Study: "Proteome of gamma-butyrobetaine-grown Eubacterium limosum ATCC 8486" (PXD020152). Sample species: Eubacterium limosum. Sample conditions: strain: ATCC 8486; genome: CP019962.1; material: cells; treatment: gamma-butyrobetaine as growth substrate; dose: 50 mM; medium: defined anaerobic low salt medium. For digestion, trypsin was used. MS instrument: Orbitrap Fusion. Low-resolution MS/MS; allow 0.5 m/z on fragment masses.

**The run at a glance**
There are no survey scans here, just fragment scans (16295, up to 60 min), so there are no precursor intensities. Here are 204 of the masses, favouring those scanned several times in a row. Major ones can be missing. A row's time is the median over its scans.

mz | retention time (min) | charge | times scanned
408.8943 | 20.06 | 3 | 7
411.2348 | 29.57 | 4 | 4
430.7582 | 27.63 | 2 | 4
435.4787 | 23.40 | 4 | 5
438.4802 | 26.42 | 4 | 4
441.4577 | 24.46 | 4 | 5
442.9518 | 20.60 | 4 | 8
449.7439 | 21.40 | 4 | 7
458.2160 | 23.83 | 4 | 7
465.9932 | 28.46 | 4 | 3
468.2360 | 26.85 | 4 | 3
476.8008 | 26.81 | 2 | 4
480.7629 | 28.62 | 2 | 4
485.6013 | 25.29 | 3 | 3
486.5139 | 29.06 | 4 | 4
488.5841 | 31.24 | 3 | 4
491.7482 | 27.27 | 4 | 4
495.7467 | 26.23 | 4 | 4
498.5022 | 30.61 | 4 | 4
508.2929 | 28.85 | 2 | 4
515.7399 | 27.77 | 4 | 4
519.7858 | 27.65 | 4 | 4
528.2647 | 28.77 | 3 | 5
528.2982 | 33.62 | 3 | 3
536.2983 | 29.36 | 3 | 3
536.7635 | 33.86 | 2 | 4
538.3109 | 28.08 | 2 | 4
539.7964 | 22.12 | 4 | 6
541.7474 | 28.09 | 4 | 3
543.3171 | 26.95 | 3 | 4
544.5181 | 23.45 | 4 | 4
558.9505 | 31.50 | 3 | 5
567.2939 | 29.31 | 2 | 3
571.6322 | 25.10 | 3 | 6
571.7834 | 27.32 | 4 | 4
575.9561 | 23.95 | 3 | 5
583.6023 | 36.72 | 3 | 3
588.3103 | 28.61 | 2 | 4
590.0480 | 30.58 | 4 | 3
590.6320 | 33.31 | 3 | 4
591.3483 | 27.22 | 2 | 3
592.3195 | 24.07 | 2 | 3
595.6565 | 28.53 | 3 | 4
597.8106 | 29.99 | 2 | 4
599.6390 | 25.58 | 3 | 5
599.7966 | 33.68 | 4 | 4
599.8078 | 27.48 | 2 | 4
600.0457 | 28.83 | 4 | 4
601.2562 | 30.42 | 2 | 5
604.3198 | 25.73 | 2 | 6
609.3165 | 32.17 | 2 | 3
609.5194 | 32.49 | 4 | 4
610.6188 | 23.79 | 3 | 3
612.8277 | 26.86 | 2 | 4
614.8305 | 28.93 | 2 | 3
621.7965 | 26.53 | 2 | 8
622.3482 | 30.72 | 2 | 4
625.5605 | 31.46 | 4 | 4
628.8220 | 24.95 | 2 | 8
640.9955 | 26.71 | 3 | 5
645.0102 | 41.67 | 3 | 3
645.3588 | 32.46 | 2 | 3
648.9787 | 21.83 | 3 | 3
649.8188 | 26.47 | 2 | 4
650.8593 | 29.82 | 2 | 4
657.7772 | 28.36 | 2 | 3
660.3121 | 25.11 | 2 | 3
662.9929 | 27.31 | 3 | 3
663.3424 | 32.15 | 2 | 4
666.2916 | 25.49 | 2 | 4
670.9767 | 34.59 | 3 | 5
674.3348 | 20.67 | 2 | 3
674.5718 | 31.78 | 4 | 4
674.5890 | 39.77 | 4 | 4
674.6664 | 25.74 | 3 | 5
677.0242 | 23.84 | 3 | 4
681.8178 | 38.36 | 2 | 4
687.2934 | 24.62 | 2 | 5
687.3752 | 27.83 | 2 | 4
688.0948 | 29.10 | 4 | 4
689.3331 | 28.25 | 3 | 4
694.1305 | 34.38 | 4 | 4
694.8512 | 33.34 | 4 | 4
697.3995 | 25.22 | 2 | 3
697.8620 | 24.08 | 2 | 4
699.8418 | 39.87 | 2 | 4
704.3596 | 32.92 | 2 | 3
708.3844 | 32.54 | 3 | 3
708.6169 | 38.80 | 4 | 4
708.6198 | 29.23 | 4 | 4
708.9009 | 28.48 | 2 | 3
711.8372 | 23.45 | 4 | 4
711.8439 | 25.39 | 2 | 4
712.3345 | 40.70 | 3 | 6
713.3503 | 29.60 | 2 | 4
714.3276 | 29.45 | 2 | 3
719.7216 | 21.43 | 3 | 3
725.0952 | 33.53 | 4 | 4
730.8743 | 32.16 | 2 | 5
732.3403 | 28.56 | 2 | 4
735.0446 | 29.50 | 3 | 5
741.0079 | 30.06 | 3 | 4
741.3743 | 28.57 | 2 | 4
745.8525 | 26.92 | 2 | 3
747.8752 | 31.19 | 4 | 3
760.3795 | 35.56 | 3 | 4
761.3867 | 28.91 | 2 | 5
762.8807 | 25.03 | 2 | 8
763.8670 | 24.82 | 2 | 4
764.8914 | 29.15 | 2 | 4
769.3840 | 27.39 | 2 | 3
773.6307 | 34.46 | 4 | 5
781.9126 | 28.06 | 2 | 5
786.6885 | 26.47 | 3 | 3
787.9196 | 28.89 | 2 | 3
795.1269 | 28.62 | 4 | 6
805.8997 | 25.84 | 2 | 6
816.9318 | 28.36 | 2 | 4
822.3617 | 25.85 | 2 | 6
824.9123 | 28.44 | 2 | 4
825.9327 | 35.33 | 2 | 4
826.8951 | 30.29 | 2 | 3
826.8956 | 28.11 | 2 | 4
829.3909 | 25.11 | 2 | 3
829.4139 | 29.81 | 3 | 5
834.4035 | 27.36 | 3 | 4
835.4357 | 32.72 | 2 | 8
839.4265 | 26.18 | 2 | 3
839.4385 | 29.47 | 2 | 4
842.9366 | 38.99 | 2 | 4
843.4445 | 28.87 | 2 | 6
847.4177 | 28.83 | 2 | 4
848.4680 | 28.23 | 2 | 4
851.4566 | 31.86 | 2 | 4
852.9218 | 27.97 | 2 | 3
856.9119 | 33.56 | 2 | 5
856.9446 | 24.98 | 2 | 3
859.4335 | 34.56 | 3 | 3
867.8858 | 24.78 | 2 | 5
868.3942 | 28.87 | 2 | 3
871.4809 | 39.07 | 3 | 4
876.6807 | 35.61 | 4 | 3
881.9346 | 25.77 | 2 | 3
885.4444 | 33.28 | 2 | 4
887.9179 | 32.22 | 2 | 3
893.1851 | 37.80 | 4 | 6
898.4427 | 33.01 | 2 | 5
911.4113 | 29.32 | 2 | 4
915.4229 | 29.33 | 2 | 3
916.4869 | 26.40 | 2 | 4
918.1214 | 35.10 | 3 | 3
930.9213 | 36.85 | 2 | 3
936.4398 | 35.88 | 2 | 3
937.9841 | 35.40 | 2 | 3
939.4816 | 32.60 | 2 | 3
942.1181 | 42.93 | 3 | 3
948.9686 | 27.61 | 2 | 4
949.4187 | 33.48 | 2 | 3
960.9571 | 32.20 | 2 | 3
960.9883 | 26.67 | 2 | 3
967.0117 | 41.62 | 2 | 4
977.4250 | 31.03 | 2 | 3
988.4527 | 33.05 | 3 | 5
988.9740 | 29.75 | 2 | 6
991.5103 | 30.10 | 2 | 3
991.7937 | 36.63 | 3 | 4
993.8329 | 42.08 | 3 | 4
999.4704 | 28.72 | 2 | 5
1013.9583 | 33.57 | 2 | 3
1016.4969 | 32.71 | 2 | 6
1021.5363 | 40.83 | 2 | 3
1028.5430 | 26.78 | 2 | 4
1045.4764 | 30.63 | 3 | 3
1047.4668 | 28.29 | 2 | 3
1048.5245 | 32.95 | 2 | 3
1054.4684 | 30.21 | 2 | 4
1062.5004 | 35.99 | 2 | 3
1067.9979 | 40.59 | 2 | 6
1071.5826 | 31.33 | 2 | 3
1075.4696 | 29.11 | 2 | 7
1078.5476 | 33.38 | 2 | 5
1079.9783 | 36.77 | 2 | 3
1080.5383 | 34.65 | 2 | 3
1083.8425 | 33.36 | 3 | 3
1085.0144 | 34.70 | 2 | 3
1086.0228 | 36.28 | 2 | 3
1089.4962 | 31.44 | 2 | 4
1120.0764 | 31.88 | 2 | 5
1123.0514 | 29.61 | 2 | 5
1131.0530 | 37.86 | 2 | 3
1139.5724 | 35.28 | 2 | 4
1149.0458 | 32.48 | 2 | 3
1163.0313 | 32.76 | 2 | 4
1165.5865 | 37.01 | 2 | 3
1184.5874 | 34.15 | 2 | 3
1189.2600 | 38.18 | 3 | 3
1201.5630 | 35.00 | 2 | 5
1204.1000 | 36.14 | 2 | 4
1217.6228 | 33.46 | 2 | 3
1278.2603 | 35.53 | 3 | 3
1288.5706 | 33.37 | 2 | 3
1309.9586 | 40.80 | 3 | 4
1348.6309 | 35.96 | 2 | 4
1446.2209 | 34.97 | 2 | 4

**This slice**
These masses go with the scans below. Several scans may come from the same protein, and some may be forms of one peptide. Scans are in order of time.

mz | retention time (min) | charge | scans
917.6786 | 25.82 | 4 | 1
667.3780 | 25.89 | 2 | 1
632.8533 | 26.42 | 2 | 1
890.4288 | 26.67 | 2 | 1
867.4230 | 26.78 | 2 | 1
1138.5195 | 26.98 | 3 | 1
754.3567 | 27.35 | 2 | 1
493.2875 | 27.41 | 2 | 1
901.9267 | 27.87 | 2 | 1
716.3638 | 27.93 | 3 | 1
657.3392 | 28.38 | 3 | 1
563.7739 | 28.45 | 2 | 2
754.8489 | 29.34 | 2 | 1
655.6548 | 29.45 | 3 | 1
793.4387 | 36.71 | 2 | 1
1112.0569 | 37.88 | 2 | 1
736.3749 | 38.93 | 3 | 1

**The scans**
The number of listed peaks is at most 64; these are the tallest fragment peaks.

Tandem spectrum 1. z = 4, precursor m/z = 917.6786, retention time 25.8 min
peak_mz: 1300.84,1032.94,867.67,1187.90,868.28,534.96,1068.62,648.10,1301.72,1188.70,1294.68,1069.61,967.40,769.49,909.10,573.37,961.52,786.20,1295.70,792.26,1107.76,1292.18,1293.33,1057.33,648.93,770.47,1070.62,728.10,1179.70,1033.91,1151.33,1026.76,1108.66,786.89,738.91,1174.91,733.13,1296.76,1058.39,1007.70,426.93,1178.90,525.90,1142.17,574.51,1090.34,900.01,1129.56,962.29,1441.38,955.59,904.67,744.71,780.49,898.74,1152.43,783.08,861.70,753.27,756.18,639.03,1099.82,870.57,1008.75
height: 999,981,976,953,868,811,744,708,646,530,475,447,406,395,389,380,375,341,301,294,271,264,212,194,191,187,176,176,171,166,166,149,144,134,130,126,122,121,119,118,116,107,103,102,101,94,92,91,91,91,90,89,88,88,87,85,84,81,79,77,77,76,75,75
Shortlist:
  QKEQSEPDNRDEEESIVVTC[Carbamidomethyl]PEPTTPVPEEAK: probable
Peaks accounted for:
534.96,y10²⁺
573.37,y5
574.51,y5+i
648.10,y12²⁺
728.10,y13²⁺
738.91,b19³⁺
769.49,y7
770.47,y7+i
792.26,b20³⁺
867.67,b22³⁺
870.57,y8
900.01,b23³⁺
967.40,b25³⁺
1007.70,b17²⁺
1057.33,b18²⁺
1068.62,y10
1069.61,y10+i
1107.76,b19²⁺
1187.90,b20²⁺
1294.68,y12
1295.70,y12+i
1300.84,b22²⁺
1441.38,b25-H2O²⁺

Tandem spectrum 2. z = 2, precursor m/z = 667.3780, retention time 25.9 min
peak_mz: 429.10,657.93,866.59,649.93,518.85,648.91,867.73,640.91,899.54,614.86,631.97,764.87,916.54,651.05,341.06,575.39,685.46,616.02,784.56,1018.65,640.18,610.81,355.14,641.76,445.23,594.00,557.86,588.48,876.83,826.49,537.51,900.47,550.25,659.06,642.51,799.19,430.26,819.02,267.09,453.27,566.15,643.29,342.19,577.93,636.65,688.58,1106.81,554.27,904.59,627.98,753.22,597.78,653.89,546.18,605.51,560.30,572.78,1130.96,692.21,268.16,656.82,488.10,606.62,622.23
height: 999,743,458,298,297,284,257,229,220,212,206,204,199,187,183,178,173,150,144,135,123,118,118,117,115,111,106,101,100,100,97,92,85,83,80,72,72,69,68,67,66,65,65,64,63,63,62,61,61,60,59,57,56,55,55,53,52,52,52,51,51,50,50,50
Shortlist:
  IALHDVPAEAIGK: secure
Peaks accounted for:
518.85,y10²⁺
550.25,b5
575.39,y11²⁺
588.48,y6
610.81,y12²⁺
657.93,p-H2O²⁺
685.46,y7
784.56,y8
899.54,y9
900.47,y9+i
1018.65,y10-H2O

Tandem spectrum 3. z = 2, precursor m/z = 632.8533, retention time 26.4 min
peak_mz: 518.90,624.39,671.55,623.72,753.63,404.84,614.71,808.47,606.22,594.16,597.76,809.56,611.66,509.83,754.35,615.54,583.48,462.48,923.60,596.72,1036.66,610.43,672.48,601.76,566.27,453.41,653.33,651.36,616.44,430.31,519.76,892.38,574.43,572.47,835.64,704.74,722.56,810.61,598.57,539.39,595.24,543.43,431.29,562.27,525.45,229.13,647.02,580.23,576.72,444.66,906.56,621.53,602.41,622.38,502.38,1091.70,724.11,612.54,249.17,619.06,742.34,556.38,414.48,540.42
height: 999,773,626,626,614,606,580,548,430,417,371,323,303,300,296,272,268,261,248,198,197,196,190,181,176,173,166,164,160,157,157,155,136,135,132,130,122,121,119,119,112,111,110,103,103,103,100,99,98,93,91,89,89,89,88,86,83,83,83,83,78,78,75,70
Shortlist:
  VELDHGAIAALR: secure
Peaks accounted for:
229.13,b2
404.84,y8²⁺
430.31,y4
462.48,y9²⁺
518.90,y10²⁺
525.45,y5-H2O
543.43,y5
566.27,a5
583.48,y11²⁺
594.16,b5
595.24,b5+i
614.71,y6
615.54,y6+i
623.72,p-H2O²⁺
651.36,b6
671.55,y7
672.48,y7+i
722.56,b7
808.47,y8
809.56,y8+i
835.64,b8
906.56,b9
923.60,y9
1036.66,y10

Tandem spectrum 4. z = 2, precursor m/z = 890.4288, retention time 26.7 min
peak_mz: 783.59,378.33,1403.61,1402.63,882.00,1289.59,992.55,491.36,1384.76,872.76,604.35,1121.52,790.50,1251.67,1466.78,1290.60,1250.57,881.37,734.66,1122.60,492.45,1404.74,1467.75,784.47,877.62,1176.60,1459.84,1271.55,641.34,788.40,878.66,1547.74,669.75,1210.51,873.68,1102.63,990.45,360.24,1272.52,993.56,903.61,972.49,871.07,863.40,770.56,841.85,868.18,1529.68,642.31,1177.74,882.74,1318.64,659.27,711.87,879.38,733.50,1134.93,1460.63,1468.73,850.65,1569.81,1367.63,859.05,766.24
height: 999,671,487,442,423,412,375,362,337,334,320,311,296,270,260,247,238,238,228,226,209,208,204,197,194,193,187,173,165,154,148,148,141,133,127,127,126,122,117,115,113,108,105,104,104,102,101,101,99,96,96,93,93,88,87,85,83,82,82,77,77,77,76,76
Shortlist:
  TIVSEEEDSGEIIGSSK: secure
Peaks accounted for:
360.24,y4-H2O
378.33,y4
491.36,y5
604.35,y6
641.34,b6-H2O
659.27,b6
733.50,y7
770.56,b7-H2O
783.59,y15²⁺
788.40,b7
790.50,y8
877.62,y9
881.37,p-H2O²⁺
903.61,b8
972.49,b9-H2O
990.45,b9
992.55,y10
993.56,y10+i
1121.52,y11
1122.60,y11+i
1176.60,b11
1177.74,b11+i
1250.57,y12
1271.55,b12-H2O
1272.52,b12-H2O+i
1289.59,b12
1290.60,b12+i
1384.76,b13-H2O
1402.63,b13
1403.61,b13+i
1459.84,b14
1466.78,y14
1467.75,y14+i
1547.74,y15-H2O

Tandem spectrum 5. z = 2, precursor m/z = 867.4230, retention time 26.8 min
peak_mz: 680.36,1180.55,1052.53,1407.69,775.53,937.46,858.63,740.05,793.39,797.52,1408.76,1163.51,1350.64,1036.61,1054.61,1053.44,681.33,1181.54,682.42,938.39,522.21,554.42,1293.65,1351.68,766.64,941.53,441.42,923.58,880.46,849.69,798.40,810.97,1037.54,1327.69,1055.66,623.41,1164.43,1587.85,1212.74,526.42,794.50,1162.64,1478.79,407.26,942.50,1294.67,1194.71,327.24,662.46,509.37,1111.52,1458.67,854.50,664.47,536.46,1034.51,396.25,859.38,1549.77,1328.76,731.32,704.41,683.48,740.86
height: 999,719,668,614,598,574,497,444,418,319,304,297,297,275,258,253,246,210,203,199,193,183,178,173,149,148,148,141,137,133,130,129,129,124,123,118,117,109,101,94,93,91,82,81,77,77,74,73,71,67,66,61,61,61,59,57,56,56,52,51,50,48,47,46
Shortlist:
  IAAAGGLQDGSIGTDMEK: secure
Peaks accounted for:
327.24,b4
407.26,y3
441.42,b6
522.21,y4
526.42,a7
536.46,b7-H2O
554.42,b7
623.41,y5
662.46,y6-H2O
664.47,b8-H2O
680.36,y6
681.33,y6+i
682.42,b8
683.48,b8+i
704.41,y14²⁺
740.05,y15²⁺
766.64,y16-H2O²⁺
775.53,y16²⁺
793.39,y7
794.50,y7+i
797.52,b9
798.40,b9+i
810.97,y17²⁺
854.50,b10
858.63,p-H2O²⁺
880.46,y8
923.58,b11-H2O
937.46,y9
938.39,y9+i
941.53,b11
942.50,b11+i
1034.51,y10-H2O
1036.61,b12-H2O
1052.53,y10
1053.44,y10+i
1054.61,b12
1055.66,b12+i
1111.52,b13
1162.64,y11-H2O
1163.51,y11-NH3
1164.43,y11-NH3+i
1180.55,y11
1181.54,y11+i
1194.71,b14-H2O
1212.74,b14
1293.65,y12
1294.67,y12+i
1327.69,b15
1328.76,b15+i
1350.64,y13
1351.68,y13+i
1407.69,y14
1408.76,y14+i
1458.67,b16
1478.79,y15
1549.77,y16
1587.85,b17

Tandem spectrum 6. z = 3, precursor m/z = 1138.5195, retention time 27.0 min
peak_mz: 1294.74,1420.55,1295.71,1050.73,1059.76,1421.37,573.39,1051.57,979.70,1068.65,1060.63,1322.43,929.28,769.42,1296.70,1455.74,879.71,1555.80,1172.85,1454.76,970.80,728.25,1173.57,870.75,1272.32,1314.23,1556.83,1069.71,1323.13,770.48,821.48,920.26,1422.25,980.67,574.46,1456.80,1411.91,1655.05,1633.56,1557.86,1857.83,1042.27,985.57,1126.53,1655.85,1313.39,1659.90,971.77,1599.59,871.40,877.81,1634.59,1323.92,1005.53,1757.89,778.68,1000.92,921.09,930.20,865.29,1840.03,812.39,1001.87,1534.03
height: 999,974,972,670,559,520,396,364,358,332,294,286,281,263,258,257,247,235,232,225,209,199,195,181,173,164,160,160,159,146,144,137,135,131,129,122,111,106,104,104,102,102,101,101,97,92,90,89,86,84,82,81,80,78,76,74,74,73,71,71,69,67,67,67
Shortlist:
  EQSEPDNRDEEESIVVTC[Carbamidomethyl]PEPTTPVPEEAK selected as M+2: uncertain
  EQSEPDN[Deamidated]RDEEESIVVTC[Carbamidomethyl]PEPTTPVPEEAK selected as M+1: outside chance
  EQ[Deamidated]SEPDNRDEEESIVVTC[Carbamidomethyl]PEPTTPVPEEAK selected as M+1: outside chance
A deamidated peptide is hard to tell from a heavier isotope of the unmodified one.
Fragments explained for the leading candidate:
573.39,y5
574.46,y5+i
769.42,y7
770.48,y7+i
778.68,y14²⁺
877.81,y16²⁺
879.71,b15²⁺
929.28,b16²⁺
979.70,b17²⁺
1042.27,y19²⁺
1050.73,b18-H2O²⁺
1059.76,b18²⁺
1068.65,y10
1069.71,y10+i
1172.85,b20²⁺
1294.74,y12
1295.71,y12+i
1313.39,b23-H2O²⁺
1322.43,b23²⁺
1420.55,b25²⁺
1454.76,y13
1455.74,y13+i
1555.80,y14
1556.83,y14+i
1633.56,b29²⁺ or y29-NH3²⁺
1757.89,b15

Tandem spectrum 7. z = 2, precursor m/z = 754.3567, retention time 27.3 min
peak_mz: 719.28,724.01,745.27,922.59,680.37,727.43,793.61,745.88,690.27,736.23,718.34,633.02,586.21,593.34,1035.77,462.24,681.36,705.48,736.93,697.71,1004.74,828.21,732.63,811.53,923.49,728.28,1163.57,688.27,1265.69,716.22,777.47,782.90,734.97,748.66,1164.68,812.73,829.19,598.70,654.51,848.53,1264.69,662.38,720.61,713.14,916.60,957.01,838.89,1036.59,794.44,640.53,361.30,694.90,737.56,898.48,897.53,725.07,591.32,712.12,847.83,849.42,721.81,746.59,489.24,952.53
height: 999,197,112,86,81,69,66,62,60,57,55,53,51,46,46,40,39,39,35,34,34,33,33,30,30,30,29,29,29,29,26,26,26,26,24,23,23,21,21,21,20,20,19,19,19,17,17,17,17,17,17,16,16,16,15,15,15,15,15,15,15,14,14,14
Shortlist:
  NETQIELSMTDAR: secure
Peaks accounted for:
462.24,y4
586.21,b5
593.34,y5
633.02,y11²⁺
680.37,y6
681.36,y6+i
745.27,p-H2O²⁺
793.61,y7
794.44,y7+i
811.53,b7-NH3
922.59,y8
923.49,y8+i
1035.77,y9
1036.59,y9+i
1163.57,y10
1164.68,y10+i
1264.69,y11

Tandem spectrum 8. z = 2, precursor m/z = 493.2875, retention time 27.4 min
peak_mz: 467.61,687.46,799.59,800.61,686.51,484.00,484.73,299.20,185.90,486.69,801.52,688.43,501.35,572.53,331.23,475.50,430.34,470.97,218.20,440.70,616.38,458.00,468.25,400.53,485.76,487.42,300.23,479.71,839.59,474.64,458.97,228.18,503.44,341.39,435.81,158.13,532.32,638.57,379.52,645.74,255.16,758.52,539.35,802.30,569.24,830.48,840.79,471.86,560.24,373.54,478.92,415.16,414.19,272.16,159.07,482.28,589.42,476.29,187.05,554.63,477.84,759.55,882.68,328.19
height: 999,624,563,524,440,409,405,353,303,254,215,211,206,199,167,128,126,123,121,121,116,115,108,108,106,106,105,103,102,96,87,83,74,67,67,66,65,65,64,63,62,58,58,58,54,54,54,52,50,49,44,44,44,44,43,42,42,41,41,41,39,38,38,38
Shortlist:
  ANIAVLEGAK: uncertain
  QVQEALVAK: outside chance
More than one peptide fits the precursor and some of the fragments.
Fragments explained for the leading candidate:
158.13,a2
218.20,y2
299.20,b3
458.00,y9²⁺
484.00,p-H2O²⁺
616.38,y6
687.46,y7
688.43,y7+i
839.59,b9

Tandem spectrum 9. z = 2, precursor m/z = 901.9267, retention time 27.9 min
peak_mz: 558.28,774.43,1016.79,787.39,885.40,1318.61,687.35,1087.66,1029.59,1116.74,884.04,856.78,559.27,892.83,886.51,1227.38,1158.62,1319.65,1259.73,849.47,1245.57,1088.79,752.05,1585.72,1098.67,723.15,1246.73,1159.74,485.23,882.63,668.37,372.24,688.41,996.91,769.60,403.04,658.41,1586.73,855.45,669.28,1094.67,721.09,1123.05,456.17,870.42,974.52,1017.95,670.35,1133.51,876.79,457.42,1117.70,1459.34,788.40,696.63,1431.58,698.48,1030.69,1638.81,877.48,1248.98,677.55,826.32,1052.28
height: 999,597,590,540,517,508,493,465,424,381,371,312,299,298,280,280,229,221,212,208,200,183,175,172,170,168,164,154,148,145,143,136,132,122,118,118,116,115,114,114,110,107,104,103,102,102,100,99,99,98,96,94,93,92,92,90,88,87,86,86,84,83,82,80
Shortlist:
  LEEIC[Carbamidomethyl]AAIESEPNEAK: secure
Peaks accounted for:
372.24,b3
485.23,b4
558.28,y5
559.27,y5+i
687.35,y6
774.43,y7
787.39,b7
788.40,b7+i
892.83,p-H2O²⁺
1029.59,b9
1030.69,b9+i
1087.66,y10
1088.79,y10+i
1116.74,b10
1117.70,b10+i
1158.62,y11
1159.74,y11+i
1245.57,b11
1246.73,b11+i
1318.61,y12
1319.65,y12+i
1431.58,y13
1585.72,b14
1586.73,b14+i
1638.81,b15-H2O

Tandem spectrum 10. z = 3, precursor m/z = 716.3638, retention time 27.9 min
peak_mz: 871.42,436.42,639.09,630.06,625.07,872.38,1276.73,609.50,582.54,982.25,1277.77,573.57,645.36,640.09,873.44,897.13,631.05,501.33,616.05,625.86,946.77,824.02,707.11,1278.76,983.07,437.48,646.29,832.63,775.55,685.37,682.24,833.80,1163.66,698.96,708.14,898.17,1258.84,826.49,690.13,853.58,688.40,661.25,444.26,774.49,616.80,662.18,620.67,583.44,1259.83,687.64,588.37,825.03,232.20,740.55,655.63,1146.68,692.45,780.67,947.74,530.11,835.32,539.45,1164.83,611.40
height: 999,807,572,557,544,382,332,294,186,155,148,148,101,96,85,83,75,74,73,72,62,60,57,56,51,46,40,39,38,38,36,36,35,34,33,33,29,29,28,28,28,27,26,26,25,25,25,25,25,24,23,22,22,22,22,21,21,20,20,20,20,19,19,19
Shortlist:
  IAAVENIDIHSIPEGSGPDGR: secure
Peaks accounted for:
232.20,y2
436.42,y9²⁺
444.26,y4
501.33,y5
573.57,b11-H2O²⁺
582.54,b11²⁺
588.37,y6
630.06,b12-H2O²⁺
639.09,b12²⁺
645.36,y7
646.29,y7+i
687.64,b13²⁺
774.49,y8
775.55,y15²⁺
780.67,b15²⁺
826.49,b8
832.63,y16²⁺
871.42,y9
872.38,y9+i
897.13,y17²⁺
946.77,y18²⁺
982.25,y19²⁺
1163.66,b11
1164.83,b11+i
1276.73,b12
1277.77,b12+i

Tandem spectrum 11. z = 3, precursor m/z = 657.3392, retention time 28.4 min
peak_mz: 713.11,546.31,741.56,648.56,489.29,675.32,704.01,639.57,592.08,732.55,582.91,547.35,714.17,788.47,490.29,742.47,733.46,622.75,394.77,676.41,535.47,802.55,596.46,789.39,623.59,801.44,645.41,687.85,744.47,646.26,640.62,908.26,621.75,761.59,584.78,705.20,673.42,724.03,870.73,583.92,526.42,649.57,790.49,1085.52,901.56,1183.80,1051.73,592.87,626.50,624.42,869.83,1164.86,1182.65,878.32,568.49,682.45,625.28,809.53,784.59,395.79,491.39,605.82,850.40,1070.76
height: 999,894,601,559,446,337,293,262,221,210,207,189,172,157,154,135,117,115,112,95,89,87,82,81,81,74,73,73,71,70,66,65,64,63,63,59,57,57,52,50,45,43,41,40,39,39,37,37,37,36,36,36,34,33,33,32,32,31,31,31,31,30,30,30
Shortlist:
  ESGKLEGTPGLILEGPC[Carbamidomethyl]GR: probable
Peaks accounted for:
394.77,y7²⁺
489.29,y4
490.29,y4+i
535.47,b11²⁺
546.31,y5
547.35,y5+i
582.91,b12-H2O²⁺
592.08,b12²⁺
639.57,b13-H2O²⁺
648.56,b13²⁺
673.42,a7
675.32,y6
676.41,y6+i
704.01,b14-H2O²⁺
713.11,b14²⁺
732.55,b15-H2O²⁺
741.56,b15²⁺
788.47,y7
789.39,y7+i
802.55,b8
901.56,y8
1182.65,b12

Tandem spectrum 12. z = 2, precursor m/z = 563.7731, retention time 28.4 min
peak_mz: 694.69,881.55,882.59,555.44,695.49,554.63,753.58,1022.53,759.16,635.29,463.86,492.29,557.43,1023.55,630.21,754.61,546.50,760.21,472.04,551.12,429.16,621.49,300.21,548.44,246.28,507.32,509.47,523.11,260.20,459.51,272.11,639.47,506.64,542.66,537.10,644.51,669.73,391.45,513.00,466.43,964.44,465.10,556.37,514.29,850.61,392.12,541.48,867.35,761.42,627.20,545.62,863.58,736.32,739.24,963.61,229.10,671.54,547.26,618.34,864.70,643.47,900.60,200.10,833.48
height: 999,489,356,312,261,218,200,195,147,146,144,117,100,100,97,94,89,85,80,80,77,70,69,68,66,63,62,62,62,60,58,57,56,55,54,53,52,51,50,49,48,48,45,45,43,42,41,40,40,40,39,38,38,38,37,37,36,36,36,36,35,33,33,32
Shortlist:
  NMQNFTMLK: secure
Peaks accounted for:
229.10,b2-NH3
246.28,b2
260.20,y2
391.45,y3
492.29,y4
554.63,p-H2O²⁺
618.34,b5-NH3
621.49,y5-H2O
635.29,b5
639.47,y5
753.58,y6
754.61,y6+i
863.58,y7-H2O
867.35,b7
881.55,y7
882.59,y7+i
963.61,b8-NH3

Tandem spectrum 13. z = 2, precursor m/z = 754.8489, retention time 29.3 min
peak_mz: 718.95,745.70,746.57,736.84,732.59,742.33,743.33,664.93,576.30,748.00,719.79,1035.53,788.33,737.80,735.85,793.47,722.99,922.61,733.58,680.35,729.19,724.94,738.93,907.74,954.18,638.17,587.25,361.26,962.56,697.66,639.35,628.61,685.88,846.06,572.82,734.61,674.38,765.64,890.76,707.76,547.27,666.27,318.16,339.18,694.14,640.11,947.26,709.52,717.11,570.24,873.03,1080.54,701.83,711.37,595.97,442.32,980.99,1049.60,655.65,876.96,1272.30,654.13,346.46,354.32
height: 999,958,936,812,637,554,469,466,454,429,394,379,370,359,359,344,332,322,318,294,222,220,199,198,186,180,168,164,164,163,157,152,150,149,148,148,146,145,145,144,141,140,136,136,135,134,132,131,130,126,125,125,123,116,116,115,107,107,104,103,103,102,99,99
Relative to scan 7, this peptide measures about 0.98 Da heavier. The peaks in common include that scan's y6, y7, y8 and y9.
Shortlist:
  NETQ[Deamidated]IELSMTDAR: uncertain
  N[Deamidated]ETQIELSMTDAR: outside chance
Too few site-determining ions to place the modification firmly.
Fragments explained for the leading candidate:
361.26,y3
570.24,b5-NH3
587.25,b5
680.35,y6
745.70,p-H2O²⁺
793.47,y7
922.61,y8
1035.53,y9

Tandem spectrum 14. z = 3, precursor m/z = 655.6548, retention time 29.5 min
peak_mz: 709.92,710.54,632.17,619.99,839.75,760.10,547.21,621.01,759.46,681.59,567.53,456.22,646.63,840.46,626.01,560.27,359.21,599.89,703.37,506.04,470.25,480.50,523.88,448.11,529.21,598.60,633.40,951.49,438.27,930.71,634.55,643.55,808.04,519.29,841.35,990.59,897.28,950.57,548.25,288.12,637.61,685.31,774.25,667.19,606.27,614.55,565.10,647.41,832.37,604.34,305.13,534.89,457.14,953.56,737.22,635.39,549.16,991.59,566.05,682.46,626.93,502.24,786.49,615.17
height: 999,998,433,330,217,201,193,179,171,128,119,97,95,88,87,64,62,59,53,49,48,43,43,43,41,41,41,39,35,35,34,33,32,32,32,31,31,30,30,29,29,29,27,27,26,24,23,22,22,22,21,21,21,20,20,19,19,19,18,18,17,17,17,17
Shortlist:
  DGDC[Carbamidomethyl]VGVESSGLRPTLFR: secure
Peaks accounted for:
288.12,b3
448.11,b4
529.21,b5-H2O
547.21,b5
548.25,b5+i
567.53,y10²⁺
604.34,b6
632.17,y11²⁺
681.59,y12²⁺
685.31,b7-H2O
703.37,b7
709.92,y13²⁺
759.46,y14²⁺
832.37,b8
839.75,y15²⁺

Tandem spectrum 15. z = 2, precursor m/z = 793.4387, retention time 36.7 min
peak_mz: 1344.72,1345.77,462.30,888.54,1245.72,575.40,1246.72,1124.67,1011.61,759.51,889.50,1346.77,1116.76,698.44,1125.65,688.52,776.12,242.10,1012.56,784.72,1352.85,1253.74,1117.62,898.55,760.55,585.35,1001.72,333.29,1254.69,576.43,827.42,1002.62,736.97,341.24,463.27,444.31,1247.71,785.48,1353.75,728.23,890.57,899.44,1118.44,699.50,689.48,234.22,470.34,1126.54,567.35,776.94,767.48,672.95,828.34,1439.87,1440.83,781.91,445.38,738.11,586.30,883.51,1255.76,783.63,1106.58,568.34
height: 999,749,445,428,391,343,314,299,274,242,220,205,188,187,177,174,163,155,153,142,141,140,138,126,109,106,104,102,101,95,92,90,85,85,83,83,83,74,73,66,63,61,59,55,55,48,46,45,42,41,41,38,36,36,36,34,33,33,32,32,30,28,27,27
Shortlist:
  IQVEDIEALLEVSK: secure
Peaks accounted for:
234.22,y2
242.10,b2
333.29,y3
341.24,b3
444.31,y4-H2O
462.30,y4
463.27,y4+i
470.34,b4
567.35,b5-H2O
575.40,y5
576.43,y5+i
585.35,b5
586.30,b5+i
672.95,y12²⁺
688.52,y6
689.48,y6+i
698.44,b6
699.50,b6+i
736.97,y13²⁺
759.51,y7
760.55,y7+i
784.72,p-H2O²⁺
827.42,b7
828.34,b7+i
888.54,y8
889.50,y8+i
898.55,b8
899.44,b8+i
1001.72,y9
1011.61,b9
1012.56,b9+i
1106.58,b10-H2O
1116.76,y10
1117.62,y10+i
1124.67,b10
1125.65,b10+i
1245.72,y11
1246.72,y11+i
1253.74,b11
1254.69,b11+i
1344.72,y12
1345.77,y12+i
1352.85,b12
1353.75,b12+i
1439.87,b13
1440.83,b13+i

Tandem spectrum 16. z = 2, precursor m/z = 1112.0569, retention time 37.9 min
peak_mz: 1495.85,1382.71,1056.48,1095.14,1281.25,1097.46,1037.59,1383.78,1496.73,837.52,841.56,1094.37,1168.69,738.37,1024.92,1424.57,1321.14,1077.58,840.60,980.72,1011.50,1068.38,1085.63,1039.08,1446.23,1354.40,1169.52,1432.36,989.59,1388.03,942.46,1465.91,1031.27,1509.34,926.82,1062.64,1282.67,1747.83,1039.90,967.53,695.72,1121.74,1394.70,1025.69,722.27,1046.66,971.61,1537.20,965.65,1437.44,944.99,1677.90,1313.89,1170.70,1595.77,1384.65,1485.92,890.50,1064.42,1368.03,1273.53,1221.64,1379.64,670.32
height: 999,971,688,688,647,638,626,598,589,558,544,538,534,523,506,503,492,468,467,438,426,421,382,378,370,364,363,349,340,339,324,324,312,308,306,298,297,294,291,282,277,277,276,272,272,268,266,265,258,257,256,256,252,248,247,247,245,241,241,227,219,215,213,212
Shortlist:
  SNLENAVITLTTEVDM[Oxidation]TEVK: secure
Peaks accounted for:
738.37,y6
837.52,y7
841.56,b8
890.50,y16²⁺
942.46,b9
1168.69,y10
1169.52,y10+i
1382.71,y12
1383.78,y12+i
1485.92,b14
1495.85,y13
1496.73,y13+i
1747.83,b16

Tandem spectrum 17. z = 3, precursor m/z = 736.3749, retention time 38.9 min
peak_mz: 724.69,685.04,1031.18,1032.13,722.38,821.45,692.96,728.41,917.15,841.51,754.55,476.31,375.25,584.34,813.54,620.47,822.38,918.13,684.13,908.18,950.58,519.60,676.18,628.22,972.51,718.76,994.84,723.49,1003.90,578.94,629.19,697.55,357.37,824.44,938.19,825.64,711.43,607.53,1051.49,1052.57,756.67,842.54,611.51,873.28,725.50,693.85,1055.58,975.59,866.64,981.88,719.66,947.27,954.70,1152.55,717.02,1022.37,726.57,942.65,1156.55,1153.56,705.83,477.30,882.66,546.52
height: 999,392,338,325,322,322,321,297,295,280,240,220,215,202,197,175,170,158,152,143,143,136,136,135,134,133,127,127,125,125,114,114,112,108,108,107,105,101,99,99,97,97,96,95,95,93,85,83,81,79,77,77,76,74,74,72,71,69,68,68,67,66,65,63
Compared with scan 16, the neutral mass is about 16.00 Da lighter. The peaks in common include scan 16's b8 and b9. Moved by the same mass, divided by the ion's charge: that scan's y6 to 722.38, y7 to 821.45, y10 to 1152.55, y16²⁺ to 882.66.
Shortlist:
  SNLENAVITLTTEVDMTEVK: secure
Peaks accounted for:
375.25,y3
476.31,y4
477.30,y4+i
578.94,b11²⁺
620.47,b12-H2O²⁺
684.13,y12²⁺
685.04,b13-H2O²⁺
722.38,y6
723.49,y6+i
728.41,b7
821.45,y7
822.38,y7+i
824.44,b8-NH3
841.51,b8
842.54,b8+i
866.64,b16²⁺
882.66,y16²⁺
908.18,b17-H2O²⁺
917.15,b17²⁺
938.19,y17-H2O²⁺
942.65,b9
947.27,y17²⁺
950.58,y8
972.51,b18-H2O²⁺
1003.90,y18²⁺
1031.18,b19²⁺
1051.49,y9
1055.58,b10
1152.55,y10
1153.56,y10+i
1156.55,b11

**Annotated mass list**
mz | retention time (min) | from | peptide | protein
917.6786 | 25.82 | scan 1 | QKEQSEPDNRDEEESIVVTC[Carbamidomethyl]PEPTTPVPEEAK | Dihydrolipoamide acetyltransferase component of pyruvate dehydrogenase complex (A0AAC9W3U6)
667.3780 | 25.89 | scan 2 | IALHDVPAEAIGK | Triosephosphate isomerase (A0AAC9QRM4)
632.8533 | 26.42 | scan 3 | VELDHGAIAALR | Phosphate propanoyltransferase (A0ABT5USW4)
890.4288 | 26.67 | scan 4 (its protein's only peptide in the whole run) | TIVSEEEDSGEIIGSSK | Sigma 54-interacting transcriptional regulator (A0ABT5UQ64) (rests on one peptide)
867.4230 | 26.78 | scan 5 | IAAAGGLQDGSIGTDMEK | dhaM
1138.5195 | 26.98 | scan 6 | EQSEPDNRDEEESIVVTC[Carbamidomethyl]PEPTTPVPEEAK selected as M+2 (uncertain) | Dihydrolipoamide acetyltransferase component of pyruvate dehydrogenase complex (A0AAC9W3U6)
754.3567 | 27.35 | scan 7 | NETQIELSMTDAR | Phosphate propanoyltransferase (A0ABT5USW4)
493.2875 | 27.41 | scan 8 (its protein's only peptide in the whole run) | ANIAVLEGAK (uncertain) | Sensor histidine kinase YpdA (A0A6N3GQJ2), if the peptide is right (rests on one peptide)
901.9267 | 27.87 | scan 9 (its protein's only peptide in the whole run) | LEEIC[Carbamidomethyl]AAIESEPNEAK | FadR/GntR family transcriptional regulator (A0ABT5UJT0) (rests on one peptide)
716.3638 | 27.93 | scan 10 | IAAVENIDIHSIPEGSGPDGR | Dihydrolipoamide acetyltransferase component of pyruvate dehydrogenase complex (A0AAC9W3U6)
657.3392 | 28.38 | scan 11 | ESGKLEGTPGLILEGPC[Carbamidomethyl]GR | Phosphate propanoyltransferase (A0ABT5USW4)
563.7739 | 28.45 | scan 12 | NMQNFTMLK | aroF
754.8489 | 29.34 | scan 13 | NETQ[Deamidated]IELSMTDAR (site uncertain) | Phosphate propanoyltransferase (A0ABT5USW4)
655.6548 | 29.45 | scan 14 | DGDC[Carbamidomethyl]VGVESSGLRPTLFR | Phosphate propanoyltransferase (A0ABT5USW4)
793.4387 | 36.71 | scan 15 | IQVEDIEALLEVSK | Dihydrolipoamide acetyltransferase component of pyruvate dehydrogenase complex (A0AAC9W3U6)
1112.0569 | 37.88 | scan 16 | SNLENAVITLTTEVDM[Oxidation]TEVK | Dihydrolipoamide acetyltransferase component of pyruvate dehydrogenase complex (A0AAC9W3U6)
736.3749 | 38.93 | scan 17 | SNLENAVITLTTEVDMTEVK | Dihydrolipoamide acetyltransferase component of pyruvate dehydrogenase complex (A0AAC9W3U6)

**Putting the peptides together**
- Scans 1, 6, 10, 15, 16 and 17: 5 peptides of Dihydrolipoamide acetyltransferase component of pyruvate dehydrogenase complex (B2M23_13210, A0AAC9W3U6). These scans cover residues 156-169, 285-305, 357-388 and 417-436 of its 625 residues.
- Scans 3, 7, 11, 13 and 14: 4 peptides of Phosphate propanoyltransferase (PTZ04_17065, A0ABT5USW4). These scans cover residues 94-106, 116-146 and 162-179 of its 219 residues.